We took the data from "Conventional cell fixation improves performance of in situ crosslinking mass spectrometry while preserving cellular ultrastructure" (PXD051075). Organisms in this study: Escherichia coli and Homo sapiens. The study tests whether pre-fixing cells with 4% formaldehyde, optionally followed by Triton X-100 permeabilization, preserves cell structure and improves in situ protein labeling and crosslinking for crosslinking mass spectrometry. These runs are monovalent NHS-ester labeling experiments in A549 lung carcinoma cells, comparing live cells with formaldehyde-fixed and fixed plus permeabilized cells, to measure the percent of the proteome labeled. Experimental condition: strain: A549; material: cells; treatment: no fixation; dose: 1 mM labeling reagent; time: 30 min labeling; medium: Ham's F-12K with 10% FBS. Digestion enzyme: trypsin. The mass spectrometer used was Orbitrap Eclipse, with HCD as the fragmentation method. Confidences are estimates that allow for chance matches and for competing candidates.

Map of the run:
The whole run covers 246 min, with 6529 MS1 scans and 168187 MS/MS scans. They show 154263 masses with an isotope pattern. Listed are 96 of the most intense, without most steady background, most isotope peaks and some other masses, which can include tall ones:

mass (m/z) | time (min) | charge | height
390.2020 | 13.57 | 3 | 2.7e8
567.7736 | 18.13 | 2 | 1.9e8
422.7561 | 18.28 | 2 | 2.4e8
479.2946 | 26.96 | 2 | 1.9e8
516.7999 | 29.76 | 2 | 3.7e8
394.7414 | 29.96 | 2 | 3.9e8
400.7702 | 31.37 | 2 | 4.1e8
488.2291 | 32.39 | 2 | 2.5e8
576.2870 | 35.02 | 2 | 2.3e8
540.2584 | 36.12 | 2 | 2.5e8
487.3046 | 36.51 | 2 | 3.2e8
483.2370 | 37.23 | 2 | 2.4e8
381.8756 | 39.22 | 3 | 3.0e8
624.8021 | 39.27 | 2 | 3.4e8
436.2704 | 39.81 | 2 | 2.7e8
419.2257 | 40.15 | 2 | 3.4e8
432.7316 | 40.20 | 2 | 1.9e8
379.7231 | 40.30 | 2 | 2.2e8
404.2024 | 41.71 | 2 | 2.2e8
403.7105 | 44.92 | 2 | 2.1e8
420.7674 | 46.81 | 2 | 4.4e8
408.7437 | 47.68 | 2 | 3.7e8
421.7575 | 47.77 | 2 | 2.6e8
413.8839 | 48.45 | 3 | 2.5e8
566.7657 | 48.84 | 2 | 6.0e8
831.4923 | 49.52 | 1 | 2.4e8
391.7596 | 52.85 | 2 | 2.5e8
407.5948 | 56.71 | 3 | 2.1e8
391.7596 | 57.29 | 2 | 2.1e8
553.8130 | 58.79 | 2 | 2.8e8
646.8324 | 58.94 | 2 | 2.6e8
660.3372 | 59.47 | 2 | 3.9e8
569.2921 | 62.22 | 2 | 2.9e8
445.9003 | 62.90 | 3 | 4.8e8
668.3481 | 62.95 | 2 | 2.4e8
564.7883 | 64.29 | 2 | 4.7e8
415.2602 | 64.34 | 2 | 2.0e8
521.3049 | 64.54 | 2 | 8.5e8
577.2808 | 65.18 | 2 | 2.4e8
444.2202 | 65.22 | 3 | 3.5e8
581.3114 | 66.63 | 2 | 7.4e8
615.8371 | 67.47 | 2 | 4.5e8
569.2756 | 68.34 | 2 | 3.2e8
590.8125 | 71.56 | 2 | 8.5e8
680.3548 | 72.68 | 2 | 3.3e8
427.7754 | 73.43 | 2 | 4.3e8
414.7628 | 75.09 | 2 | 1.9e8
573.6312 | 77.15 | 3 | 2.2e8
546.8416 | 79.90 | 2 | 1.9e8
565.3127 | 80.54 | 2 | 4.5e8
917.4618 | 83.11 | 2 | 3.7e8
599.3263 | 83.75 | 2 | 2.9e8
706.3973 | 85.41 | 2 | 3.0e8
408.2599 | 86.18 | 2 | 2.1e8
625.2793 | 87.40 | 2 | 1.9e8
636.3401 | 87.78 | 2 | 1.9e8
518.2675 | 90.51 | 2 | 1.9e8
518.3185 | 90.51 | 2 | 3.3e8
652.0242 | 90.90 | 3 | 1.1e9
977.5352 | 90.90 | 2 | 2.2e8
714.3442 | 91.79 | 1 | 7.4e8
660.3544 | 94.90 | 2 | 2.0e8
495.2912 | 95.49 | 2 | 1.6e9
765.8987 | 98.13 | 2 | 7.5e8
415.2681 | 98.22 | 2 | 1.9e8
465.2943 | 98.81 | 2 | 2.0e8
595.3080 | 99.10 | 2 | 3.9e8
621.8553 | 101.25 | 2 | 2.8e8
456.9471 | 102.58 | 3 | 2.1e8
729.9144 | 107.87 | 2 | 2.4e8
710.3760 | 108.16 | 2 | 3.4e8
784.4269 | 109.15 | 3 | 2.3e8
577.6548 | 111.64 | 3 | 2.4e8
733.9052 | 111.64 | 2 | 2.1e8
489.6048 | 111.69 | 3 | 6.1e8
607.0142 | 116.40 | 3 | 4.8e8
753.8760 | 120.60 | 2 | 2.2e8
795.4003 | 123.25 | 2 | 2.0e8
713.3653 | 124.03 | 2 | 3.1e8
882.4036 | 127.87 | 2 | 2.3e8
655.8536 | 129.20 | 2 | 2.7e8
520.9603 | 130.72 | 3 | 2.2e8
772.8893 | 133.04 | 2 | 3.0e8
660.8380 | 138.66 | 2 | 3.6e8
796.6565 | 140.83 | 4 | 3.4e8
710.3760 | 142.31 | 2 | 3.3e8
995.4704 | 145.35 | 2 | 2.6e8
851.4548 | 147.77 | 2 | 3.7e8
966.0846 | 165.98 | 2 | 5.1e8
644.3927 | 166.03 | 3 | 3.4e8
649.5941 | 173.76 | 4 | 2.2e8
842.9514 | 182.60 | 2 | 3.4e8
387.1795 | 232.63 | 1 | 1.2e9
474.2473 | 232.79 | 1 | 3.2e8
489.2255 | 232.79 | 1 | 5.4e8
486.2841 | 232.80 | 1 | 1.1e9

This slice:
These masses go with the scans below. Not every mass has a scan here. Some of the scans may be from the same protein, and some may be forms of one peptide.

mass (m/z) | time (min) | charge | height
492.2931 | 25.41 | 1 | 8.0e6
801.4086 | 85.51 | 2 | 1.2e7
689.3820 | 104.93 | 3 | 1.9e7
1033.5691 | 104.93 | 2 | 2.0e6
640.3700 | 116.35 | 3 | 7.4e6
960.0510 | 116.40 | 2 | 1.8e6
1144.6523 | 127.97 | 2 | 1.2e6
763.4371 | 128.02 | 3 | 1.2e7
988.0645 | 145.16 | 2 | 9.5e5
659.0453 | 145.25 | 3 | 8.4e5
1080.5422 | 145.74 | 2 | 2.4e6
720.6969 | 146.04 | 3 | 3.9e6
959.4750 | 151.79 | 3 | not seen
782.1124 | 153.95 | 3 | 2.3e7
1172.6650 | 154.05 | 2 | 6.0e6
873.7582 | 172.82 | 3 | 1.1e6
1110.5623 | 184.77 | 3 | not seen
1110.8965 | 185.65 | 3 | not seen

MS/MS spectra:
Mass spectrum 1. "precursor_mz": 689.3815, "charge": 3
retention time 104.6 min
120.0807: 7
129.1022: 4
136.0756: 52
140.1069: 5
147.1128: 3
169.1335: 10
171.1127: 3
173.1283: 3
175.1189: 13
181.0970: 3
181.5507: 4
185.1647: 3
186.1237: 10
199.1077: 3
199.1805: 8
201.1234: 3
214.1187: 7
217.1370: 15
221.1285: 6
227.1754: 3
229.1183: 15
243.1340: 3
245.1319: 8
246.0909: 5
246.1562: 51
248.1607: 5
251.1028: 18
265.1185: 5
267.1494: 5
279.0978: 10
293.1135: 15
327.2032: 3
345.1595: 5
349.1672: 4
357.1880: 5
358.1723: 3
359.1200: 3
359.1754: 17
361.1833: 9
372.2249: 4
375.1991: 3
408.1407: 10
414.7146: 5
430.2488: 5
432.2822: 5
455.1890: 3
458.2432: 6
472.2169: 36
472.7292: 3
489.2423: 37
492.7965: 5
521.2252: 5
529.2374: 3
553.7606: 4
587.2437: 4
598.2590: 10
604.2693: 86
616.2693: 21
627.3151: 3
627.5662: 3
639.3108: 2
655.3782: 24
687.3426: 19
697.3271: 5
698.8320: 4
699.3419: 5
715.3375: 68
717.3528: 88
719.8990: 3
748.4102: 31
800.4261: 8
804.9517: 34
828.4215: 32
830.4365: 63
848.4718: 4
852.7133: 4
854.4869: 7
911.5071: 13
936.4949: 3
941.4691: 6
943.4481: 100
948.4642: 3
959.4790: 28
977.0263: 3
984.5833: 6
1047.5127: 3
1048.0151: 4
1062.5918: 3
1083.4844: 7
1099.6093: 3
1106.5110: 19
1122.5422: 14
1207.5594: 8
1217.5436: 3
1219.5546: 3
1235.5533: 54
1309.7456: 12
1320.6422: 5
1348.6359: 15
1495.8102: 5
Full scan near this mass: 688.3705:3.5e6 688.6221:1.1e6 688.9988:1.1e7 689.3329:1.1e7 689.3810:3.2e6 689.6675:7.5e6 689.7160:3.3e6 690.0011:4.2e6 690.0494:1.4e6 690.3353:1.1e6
Peak identities: 147.1128 is y1 +K | 248.1607 is y2 +T | 432.2822 is y3 +K(prop) | 984.5833 is y8 | 492.7965 is y8++ | 1099.6093 is y9 +D | 1309.7456 is y11 +PI | 655.3782 is y11++ | 719.8990 is y12++ +E | 1495.8102 is y13 +G | 748.4102 is y13++ | 804.9517 is y14++ +I | 854.4869 is y15++ +V | 911.5071 is y16++ +N | 977.0263 is y17++ +M | 245.1319 is b2 +IM | 359.1754 is b3 +N | 458.2432 is b4 +V | 129.1022 is y1-H2O | 217.1370 is a2 | 430.2488 is a4
Candidate sequences: {"IMNVIGEPIDERGPIK(prop)TK": "probable, 90%"}

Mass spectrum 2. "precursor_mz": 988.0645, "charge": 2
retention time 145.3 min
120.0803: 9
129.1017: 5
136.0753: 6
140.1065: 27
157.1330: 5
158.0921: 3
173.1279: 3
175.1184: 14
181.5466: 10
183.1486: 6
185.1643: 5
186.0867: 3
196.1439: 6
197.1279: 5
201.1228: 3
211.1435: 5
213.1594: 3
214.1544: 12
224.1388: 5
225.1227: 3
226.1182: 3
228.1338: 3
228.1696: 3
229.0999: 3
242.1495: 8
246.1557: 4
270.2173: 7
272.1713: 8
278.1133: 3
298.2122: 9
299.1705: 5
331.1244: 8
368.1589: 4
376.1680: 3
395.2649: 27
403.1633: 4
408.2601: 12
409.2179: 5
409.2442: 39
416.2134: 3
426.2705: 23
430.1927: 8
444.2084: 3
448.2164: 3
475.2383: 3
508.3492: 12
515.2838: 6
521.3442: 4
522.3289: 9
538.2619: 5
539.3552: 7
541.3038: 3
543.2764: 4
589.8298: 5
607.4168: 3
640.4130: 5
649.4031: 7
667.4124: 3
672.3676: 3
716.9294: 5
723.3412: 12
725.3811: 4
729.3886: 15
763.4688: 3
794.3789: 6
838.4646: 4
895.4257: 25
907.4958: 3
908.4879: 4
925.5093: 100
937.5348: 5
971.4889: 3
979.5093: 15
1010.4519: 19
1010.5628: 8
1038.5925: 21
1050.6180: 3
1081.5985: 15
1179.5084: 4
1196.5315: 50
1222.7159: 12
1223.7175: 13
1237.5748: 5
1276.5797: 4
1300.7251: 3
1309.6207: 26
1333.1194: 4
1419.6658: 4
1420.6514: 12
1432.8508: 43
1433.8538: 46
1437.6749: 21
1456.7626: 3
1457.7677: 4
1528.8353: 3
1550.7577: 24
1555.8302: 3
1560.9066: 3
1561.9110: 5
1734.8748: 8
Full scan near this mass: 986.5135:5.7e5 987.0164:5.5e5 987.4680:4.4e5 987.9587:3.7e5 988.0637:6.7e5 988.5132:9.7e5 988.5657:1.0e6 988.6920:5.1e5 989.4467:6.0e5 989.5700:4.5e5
Peak identities: 175.1184 is y1 +R | 672.3676 is y6 | 729.3886 is y7 +G | 925.5093 is y9 +PV | 1038.5925 is y10 +I | 1222.7159 is y11 +K(prop) | 1432.8508 is y13 +PI | 716.9294 is y13++ | 1560.9066 is y15 +GA | 213.1594 is b2 +VL | 543.2764 is b6 | 937.5348 is b9 +PIK(prop) | 1050.6180 is b10 +I | 158.0921 is y1-NH3 | 907.4958 is y9-H2O | 908.4879 is y9-NH3 | 185.1643 is a2 | 515.2838 is a6 | 226.1182 is GAP internal | 331.1244 is DSGA internal | 395.2649 is PIK(prop) internal | 508.3492 is PIK(prop)I internal | 1223.7175 is y11 M+1 | 1433.8538 is y13 M+1 | 1561.9110 is y15 M+1
Candidate sequences: {"VLDSGAPIK(prop)IPVGPETLGR": "probable, 90%"}

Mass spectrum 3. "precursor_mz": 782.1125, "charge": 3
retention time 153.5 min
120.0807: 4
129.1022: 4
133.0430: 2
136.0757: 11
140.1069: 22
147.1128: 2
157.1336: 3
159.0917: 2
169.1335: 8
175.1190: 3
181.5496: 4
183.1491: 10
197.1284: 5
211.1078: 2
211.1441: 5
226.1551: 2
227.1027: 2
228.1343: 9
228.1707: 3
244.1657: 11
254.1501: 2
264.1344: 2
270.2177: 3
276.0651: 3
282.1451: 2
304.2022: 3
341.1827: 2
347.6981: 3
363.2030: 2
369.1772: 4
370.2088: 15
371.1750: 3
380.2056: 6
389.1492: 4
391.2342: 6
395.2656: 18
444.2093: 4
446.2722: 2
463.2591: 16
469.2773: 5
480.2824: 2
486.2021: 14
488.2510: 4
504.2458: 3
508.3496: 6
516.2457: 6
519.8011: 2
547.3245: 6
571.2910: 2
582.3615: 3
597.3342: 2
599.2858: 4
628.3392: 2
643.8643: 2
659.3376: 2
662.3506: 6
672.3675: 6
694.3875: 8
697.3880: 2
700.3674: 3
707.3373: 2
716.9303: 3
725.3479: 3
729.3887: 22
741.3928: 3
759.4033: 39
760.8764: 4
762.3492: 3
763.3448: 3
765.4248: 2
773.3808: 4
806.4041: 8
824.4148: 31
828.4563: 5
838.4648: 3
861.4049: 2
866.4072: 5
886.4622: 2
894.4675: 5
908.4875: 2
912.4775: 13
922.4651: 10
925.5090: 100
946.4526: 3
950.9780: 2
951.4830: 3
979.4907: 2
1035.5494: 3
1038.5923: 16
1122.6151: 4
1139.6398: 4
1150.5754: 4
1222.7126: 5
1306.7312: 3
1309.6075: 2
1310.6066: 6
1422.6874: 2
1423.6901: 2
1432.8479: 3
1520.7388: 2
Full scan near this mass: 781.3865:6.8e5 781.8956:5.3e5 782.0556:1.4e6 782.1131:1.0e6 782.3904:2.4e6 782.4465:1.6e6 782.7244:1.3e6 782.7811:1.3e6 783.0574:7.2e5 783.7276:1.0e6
Relative to scan 2, this peptide measures about 369.20 Da heavier. Recurring here: scan 2's y1, y6, y7, y9, y10, y11, y13 and y13++. Moved by the same mass: scan 2's b2 to 582.3615 (b5 here), b6 to 912.4775 (b9 here), b9 to 1306.7312 (b12 here).
Peak identities: 175.1190 is y1 +R | 446.2722 is y4 +TLG | 672.3675 is y6 +PE | 729.3887 is y7 +G | 828.4563 is y8 +V | 925.5090 is y9 +P | 463.2591 is y9++ | 1038.5923 is y10 +I | 519.8011 is y10++ | 1222.7126 is y11 +K(prop) | 1432.8479 is y13 +PI | 716.9303 is y13++ | 370.2088 is b3 +GQK(prop) | 469.2773 is b4 +V | 582.3615 is b5 +L | 697.3880 is b6 +D | 912.4775 is b9 +SGA | 1122.6151 is b11 +PI | 1306.7312 is b12 +K(prop) | 908.4875 is y9-NH3 | 824.4148 is b8-NH3 | 894.4675 is b9-H2O | 169.1335 is PV-CO internal | 183.1491 is PI-CO internal | 197.1284 is PV internal | 211.1441 is PI internal | 227.1027 is PE internal | 254.1501 is PVG internal | 395.2656 is PIK(prop) internal | 508.3496 is PIK(prop)I internal
Candidate sequences: {"GQK(prop)VLDSGAPIK(prop)IPVGPETLGR": "probable, 85%", "none of these": "outside chance, 15%"}

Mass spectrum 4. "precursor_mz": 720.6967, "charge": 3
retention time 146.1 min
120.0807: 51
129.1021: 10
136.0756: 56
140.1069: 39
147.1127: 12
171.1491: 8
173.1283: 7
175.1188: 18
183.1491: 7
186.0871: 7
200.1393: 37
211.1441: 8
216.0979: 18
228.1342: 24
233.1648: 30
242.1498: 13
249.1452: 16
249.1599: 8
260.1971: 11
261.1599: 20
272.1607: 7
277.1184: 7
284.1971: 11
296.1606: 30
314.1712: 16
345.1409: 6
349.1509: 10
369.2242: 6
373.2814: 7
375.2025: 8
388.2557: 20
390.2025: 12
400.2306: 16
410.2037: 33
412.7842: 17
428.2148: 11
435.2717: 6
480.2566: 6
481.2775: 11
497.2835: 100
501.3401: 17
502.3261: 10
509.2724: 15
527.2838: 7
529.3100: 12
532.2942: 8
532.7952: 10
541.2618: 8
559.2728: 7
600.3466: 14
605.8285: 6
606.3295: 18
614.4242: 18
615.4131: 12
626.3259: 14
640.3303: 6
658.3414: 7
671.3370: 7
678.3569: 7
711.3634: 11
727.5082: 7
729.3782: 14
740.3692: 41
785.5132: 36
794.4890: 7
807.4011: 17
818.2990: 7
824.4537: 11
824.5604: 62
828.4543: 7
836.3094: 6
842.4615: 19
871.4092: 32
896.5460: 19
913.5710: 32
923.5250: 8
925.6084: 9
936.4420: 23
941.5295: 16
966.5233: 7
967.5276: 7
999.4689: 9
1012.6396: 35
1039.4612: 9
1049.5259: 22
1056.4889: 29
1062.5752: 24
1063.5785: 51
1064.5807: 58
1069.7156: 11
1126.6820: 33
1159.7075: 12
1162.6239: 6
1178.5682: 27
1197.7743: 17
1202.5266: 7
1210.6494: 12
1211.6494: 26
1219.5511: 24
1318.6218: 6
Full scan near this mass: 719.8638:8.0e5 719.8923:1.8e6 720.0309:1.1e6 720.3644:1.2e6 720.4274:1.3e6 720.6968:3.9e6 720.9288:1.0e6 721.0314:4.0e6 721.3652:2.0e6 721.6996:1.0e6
Peak identities: 175.1188 is y1 +R | 400.2306 is y4 +PGA | 497.2835 is y5 +P | 249.1452 is y5++ | 626.3259 is y6 +E | 740.3692 is y7 +N | 871.4092 is y8 +M | 999.4689 is y9 +Q | 1056.4889 is y10 +G | 1219.5511 is y11 +Y | 1318.6218 is y12 +V | 559.2728 is b5 | 658.3414 is b6 +V | 729.3782 is b7 +A | 842.4615 is b8 +L | 941.5295 is b9 +V | 480.2566 is y5-NH3 | 1039.4612 is y10-NH3 | 1202.5266 is y11-NH3 | 541.2618 is b5-H2O | 640.3303 is b6-H2O | 711.3634 is b7-H2O | 824.4537 is b8-H2O | 923.5250 is b9-H2O | 284.1971 is VAL internal | 349.1509 is YGQ internal | 136.0756 is imm. Y
Candidate sequences: {"DATSK(prop)VALVYGQMNEPPGAR": "probable, 90%"}

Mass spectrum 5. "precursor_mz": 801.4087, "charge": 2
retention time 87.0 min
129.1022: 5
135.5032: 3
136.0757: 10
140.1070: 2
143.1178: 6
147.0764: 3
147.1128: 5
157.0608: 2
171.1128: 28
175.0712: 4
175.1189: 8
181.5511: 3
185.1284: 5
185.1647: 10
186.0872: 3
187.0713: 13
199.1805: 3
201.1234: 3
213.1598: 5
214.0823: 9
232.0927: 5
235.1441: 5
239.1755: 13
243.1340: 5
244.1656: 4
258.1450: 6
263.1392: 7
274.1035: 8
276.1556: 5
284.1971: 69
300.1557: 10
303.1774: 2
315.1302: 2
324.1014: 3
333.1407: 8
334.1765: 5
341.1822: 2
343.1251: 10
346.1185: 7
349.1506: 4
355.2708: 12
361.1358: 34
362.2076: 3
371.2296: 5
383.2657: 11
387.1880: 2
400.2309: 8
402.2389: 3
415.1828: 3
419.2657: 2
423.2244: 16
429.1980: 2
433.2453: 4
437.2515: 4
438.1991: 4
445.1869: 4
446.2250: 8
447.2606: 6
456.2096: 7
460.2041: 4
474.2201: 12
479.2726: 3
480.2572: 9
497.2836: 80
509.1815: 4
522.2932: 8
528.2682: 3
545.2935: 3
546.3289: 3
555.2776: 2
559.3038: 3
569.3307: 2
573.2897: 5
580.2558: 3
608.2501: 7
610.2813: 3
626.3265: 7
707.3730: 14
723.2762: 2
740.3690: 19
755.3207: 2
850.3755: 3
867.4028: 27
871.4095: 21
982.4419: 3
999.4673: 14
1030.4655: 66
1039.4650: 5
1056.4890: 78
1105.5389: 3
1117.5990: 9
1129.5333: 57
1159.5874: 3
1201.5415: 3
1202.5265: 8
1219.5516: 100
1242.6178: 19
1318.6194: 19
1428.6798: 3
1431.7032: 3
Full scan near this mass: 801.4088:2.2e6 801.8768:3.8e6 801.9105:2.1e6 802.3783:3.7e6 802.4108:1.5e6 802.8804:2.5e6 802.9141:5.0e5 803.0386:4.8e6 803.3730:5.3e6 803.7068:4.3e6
Against scan 4, the neutral mass is about 558.27 Da lighter. Recurring here: scan 4's y5, y6, y7, y8, y9, y10, y11 and y12. Moved by the same mass: scan 4's b7 to 171.1128 (b2 here), b8 to 284.1971 (b3 here), b9 to 383.2657 (b4 here).
Peak identities: 175.1189 is y1 +R | 303.1774 is y3 +GA | 400.2309 is y4 +P | 497.2836 is y5 +P | 626.3265 is y6 +E | 740.3690 is y7 +N | 871.4095 is y8 +M | 999.4673 is y9 +Q | 1056.4890 is y10 +G | 1219.5516 is y11 +Y | 610.2813 is y11++ | 1318.6194 is y12 +V | 1431.7032 is y13 +L | 171.1128 is b2 +VA | 284.1971 is b3 +L | 383.2657 is b4 +V | 546.3289 is b5 +Y | 1105.5389 is b10 | 480.2572 is y5-NH3 | 982.4419 is y9-NH3 | 1039.4650 is y10-NH3 | 1201.5415 is y11-H2O | 1202.5265 is y11-NH3 | 143.1178 is a2 | 355.2708 is a4 | 185.1284 is AL internal | 185.1647 is LV-CO internal | 186.0872 is GQ internal | 213.1598 is LV internal | 235.1441 is VY-CO internal | 263.1392 is VY internal | 349.1506 is YGQ internal | 433.2453 is LVYG internal | 438.1991 is NEPP internal | 447.2606 is ALVY internal | 136.0757 is imm. Y
Candidate sequences: {"VALVYGQMNEPPGAR": "secure, 99%"}
Likely co-fragmented peptide: SSGEIVYC(cam)GQVFEK, 2+, precursor 801.88. Ions: 147.1128 is y1 | 175.0712 is b2 | 232.0927 is b3 | 276.1556 is y2 | 361.1358 is b4 | 423.2244 is y3 | 474.2201 is b5 | 522.2932 is y4 | 573.2897 is b6 | 707.3730 is y6 | 867.4028 is y7 | 1030.4655 is y8 | 1129.5333 is y9 | 1242.6178 is y10 | 1428.6798 is y12

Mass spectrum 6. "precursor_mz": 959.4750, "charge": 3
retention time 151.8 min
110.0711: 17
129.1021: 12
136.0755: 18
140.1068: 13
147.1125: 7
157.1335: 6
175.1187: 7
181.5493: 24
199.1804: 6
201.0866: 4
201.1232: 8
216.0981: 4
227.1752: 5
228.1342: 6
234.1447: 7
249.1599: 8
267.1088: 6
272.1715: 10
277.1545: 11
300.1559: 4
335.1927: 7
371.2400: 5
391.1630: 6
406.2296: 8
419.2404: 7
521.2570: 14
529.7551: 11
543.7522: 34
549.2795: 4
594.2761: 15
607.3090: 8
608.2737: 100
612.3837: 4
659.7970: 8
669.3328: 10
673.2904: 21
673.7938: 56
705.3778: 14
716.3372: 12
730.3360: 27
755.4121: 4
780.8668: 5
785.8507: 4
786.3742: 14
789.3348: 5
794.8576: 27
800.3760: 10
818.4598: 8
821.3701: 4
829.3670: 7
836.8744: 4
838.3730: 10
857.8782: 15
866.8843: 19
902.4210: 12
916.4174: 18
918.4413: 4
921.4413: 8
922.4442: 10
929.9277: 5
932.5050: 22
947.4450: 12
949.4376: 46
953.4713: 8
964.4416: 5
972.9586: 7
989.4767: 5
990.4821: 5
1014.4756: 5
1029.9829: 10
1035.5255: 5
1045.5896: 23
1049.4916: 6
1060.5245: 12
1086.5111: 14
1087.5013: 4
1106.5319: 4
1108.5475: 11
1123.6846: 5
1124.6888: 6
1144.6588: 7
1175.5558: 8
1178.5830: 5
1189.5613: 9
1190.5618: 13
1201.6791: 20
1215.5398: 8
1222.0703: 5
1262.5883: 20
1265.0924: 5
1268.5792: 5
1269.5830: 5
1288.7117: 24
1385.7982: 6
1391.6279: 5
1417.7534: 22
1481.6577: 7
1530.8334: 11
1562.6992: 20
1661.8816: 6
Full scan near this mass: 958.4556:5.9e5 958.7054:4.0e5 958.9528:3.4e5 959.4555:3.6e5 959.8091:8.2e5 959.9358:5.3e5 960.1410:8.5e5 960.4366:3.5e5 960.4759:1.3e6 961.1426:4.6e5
Peak identities: 147.1125 is y1 +K | 234.1447 is y2 +S | 335.1927 is y3 +T | 406.2296 is y4 +A | 521.2570 is y5 +D | 705.3778 is y6 +K(prop) | 818.4598 is y7 +L | 932.5050 is y8 +N | 1045.5896 is y9 +I | 1144.6588 is y10 +V | 1201.6791 is y11 +G | 1288.7117 is y12 +S | 1417.7534 is y13 +E | 1530.8334 is y14 +I | 1661.8816 is y15 +M | 673.2904 is b6 | 786.3742 is b7 +L | 949.4376 is b8 +Y | 543.7522 is b9++ +H | 1215.5398 is b10 +E | 608.2737 is b10++ | 673.7938 is b11++ +M | 730.3360 is b12++ +I | 794.8576 is b13++ +E | 838.3730 is b14++ +S | 866.8843 is b15++ +G | 916.4174 is b16++ +V | 972.9586 is b17++ +I | 1029.9829 is b18++ +N | 1178.5830 is b20++ +LK(prop) | 129.1021 is y1-H2O | 785.8507 is b13-H2O++ | 829.3670 is b14-H2O++ | 857.8782 is b15-H2O++ | 964.4416 is b17-NH3++ | 921.4413 is a8 | 953.4713 is prec-H2O+++ | 228.1342 is IN internal | 249.1599 is LY-CO internal | 267.1088 is HE internal | 277.1545 is LY internal | 300.1559 is K(prop)D internal | 110.0711 is imm. H | 136.0755 is imm. Y
Candidate sequences: {"TREGNDLYHEMIESGVINLK(prop)DATSK": "probable, 90%"}

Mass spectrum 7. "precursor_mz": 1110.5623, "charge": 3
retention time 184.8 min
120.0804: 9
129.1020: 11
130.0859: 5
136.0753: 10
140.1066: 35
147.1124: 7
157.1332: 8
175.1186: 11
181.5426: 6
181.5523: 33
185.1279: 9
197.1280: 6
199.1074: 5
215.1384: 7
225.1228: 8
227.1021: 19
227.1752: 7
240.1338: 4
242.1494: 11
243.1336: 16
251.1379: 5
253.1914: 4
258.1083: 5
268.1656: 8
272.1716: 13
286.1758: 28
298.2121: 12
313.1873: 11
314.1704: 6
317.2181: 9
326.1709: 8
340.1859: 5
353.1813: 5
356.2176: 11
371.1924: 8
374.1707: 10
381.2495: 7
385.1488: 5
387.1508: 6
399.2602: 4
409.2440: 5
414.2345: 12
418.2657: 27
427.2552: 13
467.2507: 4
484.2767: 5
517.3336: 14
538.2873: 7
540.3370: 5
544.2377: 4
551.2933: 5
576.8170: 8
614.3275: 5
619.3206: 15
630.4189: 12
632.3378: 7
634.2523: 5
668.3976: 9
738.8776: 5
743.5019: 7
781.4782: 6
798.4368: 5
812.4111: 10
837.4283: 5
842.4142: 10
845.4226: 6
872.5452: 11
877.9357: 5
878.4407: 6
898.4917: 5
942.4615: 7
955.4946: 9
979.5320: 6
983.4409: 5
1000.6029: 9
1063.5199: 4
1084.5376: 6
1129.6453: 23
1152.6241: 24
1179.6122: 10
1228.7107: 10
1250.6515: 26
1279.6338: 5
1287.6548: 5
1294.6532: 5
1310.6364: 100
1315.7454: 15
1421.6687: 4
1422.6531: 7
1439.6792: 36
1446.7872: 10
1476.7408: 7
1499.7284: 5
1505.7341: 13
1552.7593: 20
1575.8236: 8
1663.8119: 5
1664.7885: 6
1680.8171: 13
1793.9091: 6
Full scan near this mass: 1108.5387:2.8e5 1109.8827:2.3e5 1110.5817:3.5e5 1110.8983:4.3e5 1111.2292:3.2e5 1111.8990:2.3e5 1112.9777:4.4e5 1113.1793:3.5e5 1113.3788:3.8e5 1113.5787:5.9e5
Peak identities: 147.1124 is y1 +K | 317.2181 is y3 +GI | 418.2657 is y4 +T | 517.3336 is y5 +V | 630.4189 is y6 +L | 743.5019 is y7 +I | 872.5452 is y8 +E | 1000.6029 is y9 +Q | 1129.6453 is y10 +E | 1228.7107 is y11 +V | 1315.7454 is y12 +S | 1446.7872 is y13 +M | 1575.8236 is y14 +E | 286.1758 is b2 +TK(prop) | 414.2345 is b3 +Q | 632.3378 is b5 +FA | 979.5320 is b8 +PIH | 1179.6122 is b10 +AE | 1250.6515 is b11 +A | 1476.7408 is b13 +PE | 738.8776 is b13++ | 812.4111 is b14++ +F | 877.9357 is b15++ +M | 942.4615 is b16++ +E | 129.1020 is y1-H2O | 130.0859 is y1-NH3 | 845.4226 is y15-NH3++ | 268.1656 is b2-H2O | 199.1074 is b3-NH3++ | 614.3275 is b5-H2O | 353.1813 is QEI-H2O internal | 356.2176 is EIL internal | 371.1924 is QEI internal | 374.1707 is PEF internal | 387.1508 is EQE internal | 484.2767 is QEIL internal | 619.3206 is PIHAEA internal | 634.2523 is PEFME internal | 120.0804 is imm. F | 878.4407 is b15++ M+1
Candidate sequences: {"TK(prop)QFAPIHAEAPEFMEMSVEQEILVTGIK": "probable, 90%"}

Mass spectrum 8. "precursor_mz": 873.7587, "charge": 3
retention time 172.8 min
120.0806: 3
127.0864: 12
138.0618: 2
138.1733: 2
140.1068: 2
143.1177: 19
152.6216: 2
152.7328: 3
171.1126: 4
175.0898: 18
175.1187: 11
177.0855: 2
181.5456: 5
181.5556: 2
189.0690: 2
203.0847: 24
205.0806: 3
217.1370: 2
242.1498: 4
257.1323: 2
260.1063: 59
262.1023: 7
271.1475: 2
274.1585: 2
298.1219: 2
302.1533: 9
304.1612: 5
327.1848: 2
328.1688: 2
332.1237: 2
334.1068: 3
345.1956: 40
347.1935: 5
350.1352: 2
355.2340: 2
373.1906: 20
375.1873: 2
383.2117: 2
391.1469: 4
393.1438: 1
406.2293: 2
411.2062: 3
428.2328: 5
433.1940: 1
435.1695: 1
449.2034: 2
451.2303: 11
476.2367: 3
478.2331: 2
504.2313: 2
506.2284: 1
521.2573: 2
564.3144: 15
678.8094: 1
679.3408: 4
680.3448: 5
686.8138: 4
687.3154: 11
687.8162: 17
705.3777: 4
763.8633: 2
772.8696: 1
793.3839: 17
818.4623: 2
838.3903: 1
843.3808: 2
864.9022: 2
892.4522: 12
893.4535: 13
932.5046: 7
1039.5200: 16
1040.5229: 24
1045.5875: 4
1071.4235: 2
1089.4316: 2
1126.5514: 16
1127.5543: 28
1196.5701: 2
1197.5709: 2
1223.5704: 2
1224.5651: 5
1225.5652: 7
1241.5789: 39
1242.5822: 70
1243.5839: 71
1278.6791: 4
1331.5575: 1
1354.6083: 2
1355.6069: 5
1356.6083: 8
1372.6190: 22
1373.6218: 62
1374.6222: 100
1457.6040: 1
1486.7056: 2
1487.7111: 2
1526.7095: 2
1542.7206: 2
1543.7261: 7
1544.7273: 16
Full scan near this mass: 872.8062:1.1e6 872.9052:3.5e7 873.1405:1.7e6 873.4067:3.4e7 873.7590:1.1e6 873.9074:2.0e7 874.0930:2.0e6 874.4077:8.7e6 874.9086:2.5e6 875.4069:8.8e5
Peak identities: 705.3777 is y6 | 818.4623 is y7 +L | 932.5046 is y8 +N | 1045.5875 is y9 +I | 1089.4316 is b9 | 1331.5575 is b11 +IE | 564.3144 is y10-NH3++ | 1071.4235 is b9-H2O | 1457.6040 is b13-H2O
Candidate sequences: {"EGNDLYHEMIESGVINLKDATSK(prop)": "outside chance, 30%", "EGNDLYHEMIESGVINLK(prop)DATSK": "outside chance, 10%", "none of these": "uncertain, 60%"}

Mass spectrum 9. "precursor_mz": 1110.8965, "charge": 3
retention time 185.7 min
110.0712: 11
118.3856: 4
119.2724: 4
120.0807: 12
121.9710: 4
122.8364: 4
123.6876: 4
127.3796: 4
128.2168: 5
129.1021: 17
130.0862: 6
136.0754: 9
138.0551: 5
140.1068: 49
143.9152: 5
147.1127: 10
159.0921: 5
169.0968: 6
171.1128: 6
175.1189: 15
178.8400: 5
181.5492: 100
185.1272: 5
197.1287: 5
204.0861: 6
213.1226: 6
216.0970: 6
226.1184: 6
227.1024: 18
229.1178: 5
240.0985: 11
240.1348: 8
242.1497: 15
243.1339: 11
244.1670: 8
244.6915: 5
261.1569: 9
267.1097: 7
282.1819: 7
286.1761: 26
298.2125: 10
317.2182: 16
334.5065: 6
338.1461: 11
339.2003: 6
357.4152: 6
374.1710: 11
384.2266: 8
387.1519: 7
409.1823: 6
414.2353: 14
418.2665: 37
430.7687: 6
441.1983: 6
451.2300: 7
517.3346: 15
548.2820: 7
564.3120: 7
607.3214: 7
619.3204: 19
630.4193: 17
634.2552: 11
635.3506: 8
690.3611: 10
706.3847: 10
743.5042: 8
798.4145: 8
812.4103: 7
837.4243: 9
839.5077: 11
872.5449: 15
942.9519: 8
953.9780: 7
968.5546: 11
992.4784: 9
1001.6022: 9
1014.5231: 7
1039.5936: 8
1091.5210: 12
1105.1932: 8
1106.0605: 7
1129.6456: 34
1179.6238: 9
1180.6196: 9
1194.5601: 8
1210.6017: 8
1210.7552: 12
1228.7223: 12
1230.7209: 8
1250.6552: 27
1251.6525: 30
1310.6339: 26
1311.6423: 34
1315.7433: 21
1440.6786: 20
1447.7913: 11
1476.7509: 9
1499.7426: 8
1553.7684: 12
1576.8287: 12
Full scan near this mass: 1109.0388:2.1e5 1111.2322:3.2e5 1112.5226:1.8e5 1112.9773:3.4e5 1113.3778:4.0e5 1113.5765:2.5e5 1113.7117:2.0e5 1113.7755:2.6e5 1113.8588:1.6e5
Peak identities: 147.1127 is y1 +K | 317.2182 is y3 +GI | 418.2665 is y4 +T | 517.3346 is y5 +V | 630.4193 is y6 +L | 743.5042 is y7 +I | 872.5449 is y8 +E | 1129.6456 is y10 +EQ | 1228.7223 is y11 +V | 1315.7433 is y12 +S | 1180.6196 is b10 | 1251.6525 is b11 +A | 942.9519 is b16++ | 129.1021 is y1-H2O | 130.0862 is y1-NH3 | 282.1819 is API internal | 338.1461 is HAE internal | 374.1710 is PEF internal | 387.1519 is EQE internal | 409.1823 is HAEA internal | 451.2300 is IHAE internal | 548.2820 is PIHAE internal | 619.3204 is PIHAEA internal | 634.2552 is PEFME internal | 110.0712 is imm. H | 120.0807 is imm. F
Candidate sequences: {"TK(cam)QFAPIHAEAPEFMEMSVEQEILVTGIK": "outside chance, 20%", "TKQFAPIH(cam)AEAPEFMEMSVEQEILVTGIK": "outside chance, 10%", "TKQFAPIHAE(cam)APEFMEMSVEQEILVTGIK": "outside chance, 5%", "none of these": "favoured, 65%"}

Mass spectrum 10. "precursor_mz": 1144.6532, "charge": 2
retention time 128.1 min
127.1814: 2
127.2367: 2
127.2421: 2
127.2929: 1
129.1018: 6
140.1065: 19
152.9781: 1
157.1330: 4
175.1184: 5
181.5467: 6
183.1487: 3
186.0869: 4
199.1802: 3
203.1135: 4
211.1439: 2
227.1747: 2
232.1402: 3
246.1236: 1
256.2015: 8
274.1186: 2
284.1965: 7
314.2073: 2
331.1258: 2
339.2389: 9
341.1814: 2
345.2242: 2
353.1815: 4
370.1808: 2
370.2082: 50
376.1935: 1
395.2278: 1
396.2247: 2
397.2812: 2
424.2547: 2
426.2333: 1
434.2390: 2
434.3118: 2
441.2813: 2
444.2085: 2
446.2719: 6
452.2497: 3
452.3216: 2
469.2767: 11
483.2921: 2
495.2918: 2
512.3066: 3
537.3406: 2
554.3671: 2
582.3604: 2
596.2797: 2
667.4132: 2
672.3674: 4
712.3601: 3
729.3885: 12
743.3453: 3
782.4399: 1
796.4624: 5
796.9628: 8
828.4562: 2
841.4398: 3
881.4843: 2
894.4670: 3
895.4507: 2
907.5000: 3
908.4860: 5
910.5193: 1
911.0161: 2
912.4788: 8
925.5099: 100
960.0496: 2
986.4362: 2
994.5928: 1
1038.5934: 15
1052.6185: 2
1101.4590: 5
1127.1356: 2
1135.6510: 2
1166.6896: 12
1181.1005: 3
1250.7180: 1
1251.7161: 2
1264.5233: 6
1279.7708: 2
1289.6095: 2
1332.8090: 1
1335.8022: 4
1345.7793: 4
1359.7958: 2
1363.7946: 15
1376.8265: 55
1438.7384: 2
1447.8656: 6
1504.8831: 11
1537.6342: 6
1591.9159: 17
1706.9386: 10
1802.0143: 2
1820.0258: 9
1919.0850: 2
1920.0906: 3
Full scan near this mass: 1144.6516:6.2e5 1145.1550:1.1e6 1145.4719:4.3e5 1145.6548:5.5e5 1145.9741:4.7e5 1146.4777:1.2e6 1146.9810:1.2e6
Relative to scan 3, the neutral mass is about 56.02 Da lighter. Shared peaks include scan 3's b9, y1, y4, y6, y7, y8, y9 and y10. Shifted by that mass: that scan's b12 to 1250.7180, y11 to 1166.6896, y13 to 1376.8265.
Peak identities: 175.1184 is y1 +R | 232.1402 is y2 +G | 345.2242 is y3 +L | 446.2719 is y4 +T | 672.3674 is y6 +PE | 729.3885 is y7 +G | 828.4562 is y8 +V | 925.5099 is y9 +P | 1038.5934 is y10 +I | 1166.6896 is y11 +K | 1279.7708 is y12 +I | 1376.8265 is y13 +P | 1447.8656 is y14 +A | 1504.8831 is y15 +G | 1591.9159 is y16 +S | 796.4624 is y16++ | 1706.9386 is y17 +D | 1820.0258 is y18 +L | 910.5193 is y18++ | 1919.0850 is y19 +V | 960.0496 is y19++ | 186.0869 is b2 +GQ | 370.2082 is b3 +K(prop) | 469.2767 is b4 +V | 582.3604 is b5 +L | 841.4398 is b8 +DSG | 912.4788 is b9 +A | 1250.7180 is b12 +PIK | 1363.7946 is b13 +I | 712.3601 is y7-NH3 | 907.5000 is y9-H2O | 908.4860 is y9-NH3 | 1359.7958 is y13-NH3 | 1802.0143 is y18-H2O | 353.1815 is b3-NH3 | 452.2497 is b4-NH3 | 894.4670 is b9-H2O | 895.4507 is b9-NH3 | 1345.7793 is b13-H2O | 441.2813 is a4 | 554.3671 is a5 | 1335.8022 is a13 | 1135.6510 is prec-H2O++ | 183.1487 is PI-CO internal | 211.1439 is PI internal | 256.2015 is K(prop)V-CO internal | 284.1965 is K(prop)V internal | 331.1258 is DSGA internal | 339.2389 is PIK internal | 397.2812 is K(prop)VL internal | 452.3216 is PIKI internal | 512.3066 is K(prop)VLD internal | 796.9628 is y16++ M+1 | 911.0161 is y18++ M+1 | 1251.7161 is b12 M+1 | 1920.0906 is y19 M+1
Candidate sequences: {"GQK(prop)VLDSGAPIKIPVGPETLGR": "probable, 90%"}

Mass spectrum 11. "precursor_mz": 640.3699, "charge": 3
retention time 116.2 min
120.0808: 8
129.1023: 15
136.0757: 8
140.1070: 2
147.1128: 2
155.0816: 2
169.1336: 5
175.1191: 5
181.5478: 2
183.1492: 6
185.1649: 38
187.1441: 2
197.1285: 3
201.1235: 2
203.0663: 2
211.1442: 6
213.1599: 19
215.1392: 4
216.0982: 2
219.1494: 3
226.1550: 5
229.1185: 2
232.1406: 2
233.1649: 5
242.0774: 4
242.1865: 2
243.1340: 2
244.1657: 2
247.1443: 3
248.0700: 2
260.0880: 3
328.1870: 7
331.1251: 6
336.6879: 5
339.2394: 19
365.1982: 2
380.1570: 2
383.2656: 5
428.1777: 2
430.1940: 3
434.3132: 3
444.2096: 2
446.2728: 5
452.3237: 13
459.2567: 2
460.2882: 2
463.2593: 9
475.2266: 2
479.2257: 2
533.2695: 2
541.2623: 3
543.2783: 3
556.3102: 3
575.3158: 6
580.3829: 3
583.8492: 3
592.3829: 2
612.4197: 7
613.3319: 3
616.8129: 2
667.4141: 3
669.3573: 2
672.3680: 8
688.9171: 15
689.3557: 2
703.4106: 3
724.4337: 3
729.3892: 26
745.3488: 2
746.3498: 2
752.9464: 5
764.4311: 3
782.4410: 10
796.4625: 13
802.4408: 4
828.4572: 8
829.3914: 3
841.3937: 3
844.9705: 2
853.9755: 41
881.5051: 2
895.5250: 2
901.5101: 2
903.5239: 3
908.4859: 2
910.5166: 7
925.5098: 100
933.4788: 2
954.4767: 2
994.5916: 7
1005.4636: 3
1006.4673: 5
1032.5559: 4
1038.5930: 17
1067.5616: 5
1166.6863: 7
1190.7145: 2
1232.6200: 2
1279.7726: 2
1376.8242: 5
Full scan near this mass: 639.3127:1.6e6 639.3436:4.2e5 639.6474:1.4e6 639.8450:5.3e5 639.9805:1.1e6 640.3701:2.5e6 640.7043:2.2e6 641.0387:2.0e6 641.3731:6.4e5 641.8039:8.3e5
Relative to scan 2, the neutral mass is about 56.03 Da lighter. Recurring here: that scan's b2, b6, y1, y6, y7, y9 and y10. Shifted by that mass, divided by the ion's charge: that scan's b9 to 881.5051, b10 to 994.5916, y11 to 1166.6863, y13 to 1376.8242, y13++ to 688.9171.
Peak identities: 175.1191 is y1 +R | 232.1406 is y2 +G | 446.2728 is y4 +TL | 575.3158 is y5 +E | 672.3680 is y6 +P | 336.6879 is y6++ | 729.3892 is y7 +G | 365.1982 is y7++ | 828.4572 is y8 +V | 925.5098 is y9 +P | 463.2593 is y9++ | 1038.5930 is y10 +I | 1166.6863 is y11 +K | 583.8492 is y11++ | 1279.7726 is y12 +I | 1376.8242 is y13 +P | 688.9171 is y13++ | 724.4337 is y14++ +A | 752.9464 is y15++ +G | 796.4625 is y16++ +S | 853.9755 is y17++ +D | 910.5166 is y18++ +L | 213.1599 is b2 +VL | 328.1870 is b3 +D | 543.2783 is b6 +SGA | 881.5051 is b9 +PIK | 994.5916 is b10 +I | 1190.7145 is b12 +PV | 908.4859 is y9-NH3 | 844.9705 is y17-H2O++ | 901.5101 is y18-H2O++ | 185.1649 is a2 | 155.0816 is GP internal | 169.1336 is PV-CO internal | 183.1492 is PI-CO internal | 187.1441 is TL-CO internal | 197.1285 is PV internal | 201.1235 is LD-CO internal | 203.0663 is DS internal | 211.1442 is PI internal | 215.1392 is TL internal | 216.0982 is SGA internal | 229.1185 is LD internal | 242.0774 is DSG-H2O internal | 242.1865 is IK internal | 260.0880 is DSG internal | 331.1251 is DSGA internal | 339.2394 is PIK internal | 452.3237 is PIKI internal
Candidate sequences: {"VLDSGAPIKIPVGPETLGR": "secure, 99%"}

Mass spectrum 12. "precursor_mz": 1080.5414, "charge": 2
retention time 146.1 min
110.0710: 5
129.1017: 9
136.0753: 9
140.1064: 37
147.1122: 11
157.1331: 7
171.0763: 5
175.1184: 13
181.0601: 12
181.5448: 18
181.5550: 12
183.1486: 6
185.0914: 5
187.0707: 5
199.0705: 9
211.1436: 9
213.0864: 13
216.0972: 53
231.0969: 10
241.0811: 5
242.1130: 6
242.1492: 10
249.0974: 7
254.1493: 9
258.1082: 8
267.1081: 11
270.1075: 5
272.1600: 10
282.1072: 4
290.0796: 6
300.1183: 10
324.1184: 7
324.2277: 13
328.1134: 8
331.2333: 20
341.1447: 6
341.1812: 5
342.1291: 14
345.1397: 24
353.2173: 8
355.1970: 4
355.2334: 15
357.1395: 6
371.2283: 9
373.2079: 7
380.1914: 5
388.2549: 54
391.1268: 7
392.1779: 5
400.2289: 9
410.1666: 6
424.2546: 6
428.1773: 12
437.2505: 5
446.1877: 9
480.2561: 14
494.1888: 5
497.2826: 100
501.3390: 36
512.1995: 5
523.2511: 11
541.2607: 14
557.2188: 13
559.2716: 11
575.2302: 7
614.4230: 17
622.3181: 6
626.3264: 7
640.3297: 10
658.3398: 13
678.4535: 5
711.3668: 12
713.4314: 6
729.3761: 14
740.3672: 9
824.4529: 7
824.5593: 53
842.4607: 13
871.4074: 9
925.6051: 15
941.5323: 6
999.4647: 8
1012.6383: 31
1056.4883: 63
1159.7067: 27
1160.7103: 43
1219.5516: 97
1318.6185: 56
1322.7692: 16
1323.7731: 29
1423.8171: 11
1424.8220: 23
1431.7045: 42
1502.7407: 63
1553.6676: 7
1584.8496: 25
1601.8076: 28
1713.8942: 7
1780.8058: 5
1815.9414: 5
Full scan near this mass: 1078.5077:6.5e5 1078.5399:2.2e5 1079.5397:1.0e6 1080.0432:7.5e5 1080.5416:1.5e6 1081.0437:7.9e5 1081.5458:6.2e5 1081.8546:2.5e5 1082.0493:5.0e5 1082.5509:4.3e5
Same neutral mass as scan 4, at another charge and at about the same time. The peaks in common include that scan's y5, y6, y7, y8, y9, y10, y11 and y12.
Peak identities: 175.1184 is y1 +R | 400.2289 is y4 +PGA | 497.2826 is y5 +P | 626.3264 is y6 +E | 740.3672 is y7 +N | 871.4074 is y8 +M | 999.4647 is y9 +Q | 1056.4883 is y10 +G | 1219.5516 is y11 +Y | 1318.6185 is y12 +V | 1431.7045 is y13 +L | 1502.7407 is y14 +A | 1601.8076 is y15 +V | 187.0707 is b2 +DA | 559.2716 is b5 +TSK(prop) | 658.3398 is b6 +V | 729.3761 is b7 +A | 842.4607 is b8 +L | 941.5323 is b9 +V | 480.2561 is y5-NH3 | 270.1075 is b3-H2O | 357.1395 is b4-H2O | 541.2607 is b5-H2O | 640.3297 is b6-H2O | 711.3668 is b7-H2O | 824.4529 is b8-H2O | 341.1447 is NEP internal | 353.2173 is SK(prop)V-H2O internal | 355.1970 is TSK(prop)-H2O internal | 355.2334 is K(prop)VA internal | 371.2283 is SK(prop)V internal | 373.2079 is TSK(prop) internal | 136.0753 is imm. Y
Candidate sequences: {"DATSK(prop)VALVYGQMNEPPGAR": "probable, 90%"}

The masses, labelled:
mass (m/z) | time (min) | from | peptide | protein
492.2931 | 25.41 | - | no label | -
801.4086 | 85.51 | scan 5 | VALVYGQMNEPPGAR | ATP5F1B
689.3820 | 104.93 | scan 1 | IMNVIGEPIDERGPIK(prop)TK | ATP5F1B
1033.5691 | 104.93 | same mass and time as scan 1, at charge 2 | IMNVIGEPIDERGPIK(prop)TK | ATP5F1B
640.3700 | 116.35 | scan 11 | VLDSGAPIKIPVGPETLGR | ATP5F1B
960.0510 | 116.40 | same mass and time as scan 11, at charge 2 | VLDSGAPIKIPVGPETLGR | ATP5F1B
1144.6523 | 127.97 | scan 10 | GQK(prop)VLDSGAPIKIPVGPETLGR | ATP5F1B
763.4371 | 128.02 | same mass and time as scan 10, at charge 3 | GQK(prop)VLDSGAPIKIPVGPETLGR | ATP5F1B
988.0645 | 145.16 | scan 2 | VLDSGAPIK(prop)IPVGPETLGR | ATP5F1B
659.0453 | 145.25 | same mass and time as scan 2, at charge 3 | VLDSGAPIK(prop)IPVGPETLGR | ATP5F1B
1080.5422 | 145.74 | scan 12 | DATSK(prop)VALVYGQMNEPPGAR | ATP5F1B
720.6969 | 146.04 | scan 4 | DATSK(prop)VALVYGQMNEPPGAR | ATP5F1B
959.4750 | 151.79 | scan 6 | TREGNDLYHEMIESGVINLK(prop)DATSK | ATP5F1B
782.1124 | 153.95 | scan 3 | GQK(prop)VLDSGAPIK(prop)IPVGPETLGR | ATP5F1B
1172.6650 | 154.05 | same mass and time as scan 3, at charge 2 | GQK(prop)VLDSGAPIK(prop)IPVGPETLGR | ATP5F1B
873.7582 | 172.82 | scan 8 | EGNDLYHEMIESGVINLKDATSK(prop) (only a guess) | ATP5F1B, if the peptide is right
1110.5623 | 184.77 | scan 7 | TK(prop)QFAPIHAEAPEFMEMSVEQEILVTGIK | ATP5F1B
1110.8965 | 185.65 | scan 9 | TK(cam)QFAPIHAEAPEFMEMSVEQEILVTGIK (only a guess) | ATP5F1B, if the peptide is right

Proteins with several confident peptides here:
- Scans 1, 2, 3, 4, 5, 6, 7, 10, 11 and 12: 7 peptides of ATP synthase F(1) complex subunit beta, mitochondrial (ATP5F1B, P06576). These scans cover residues 122-188 and 240-279 of its 529 residues. Scans 8 and 9 may belong here too.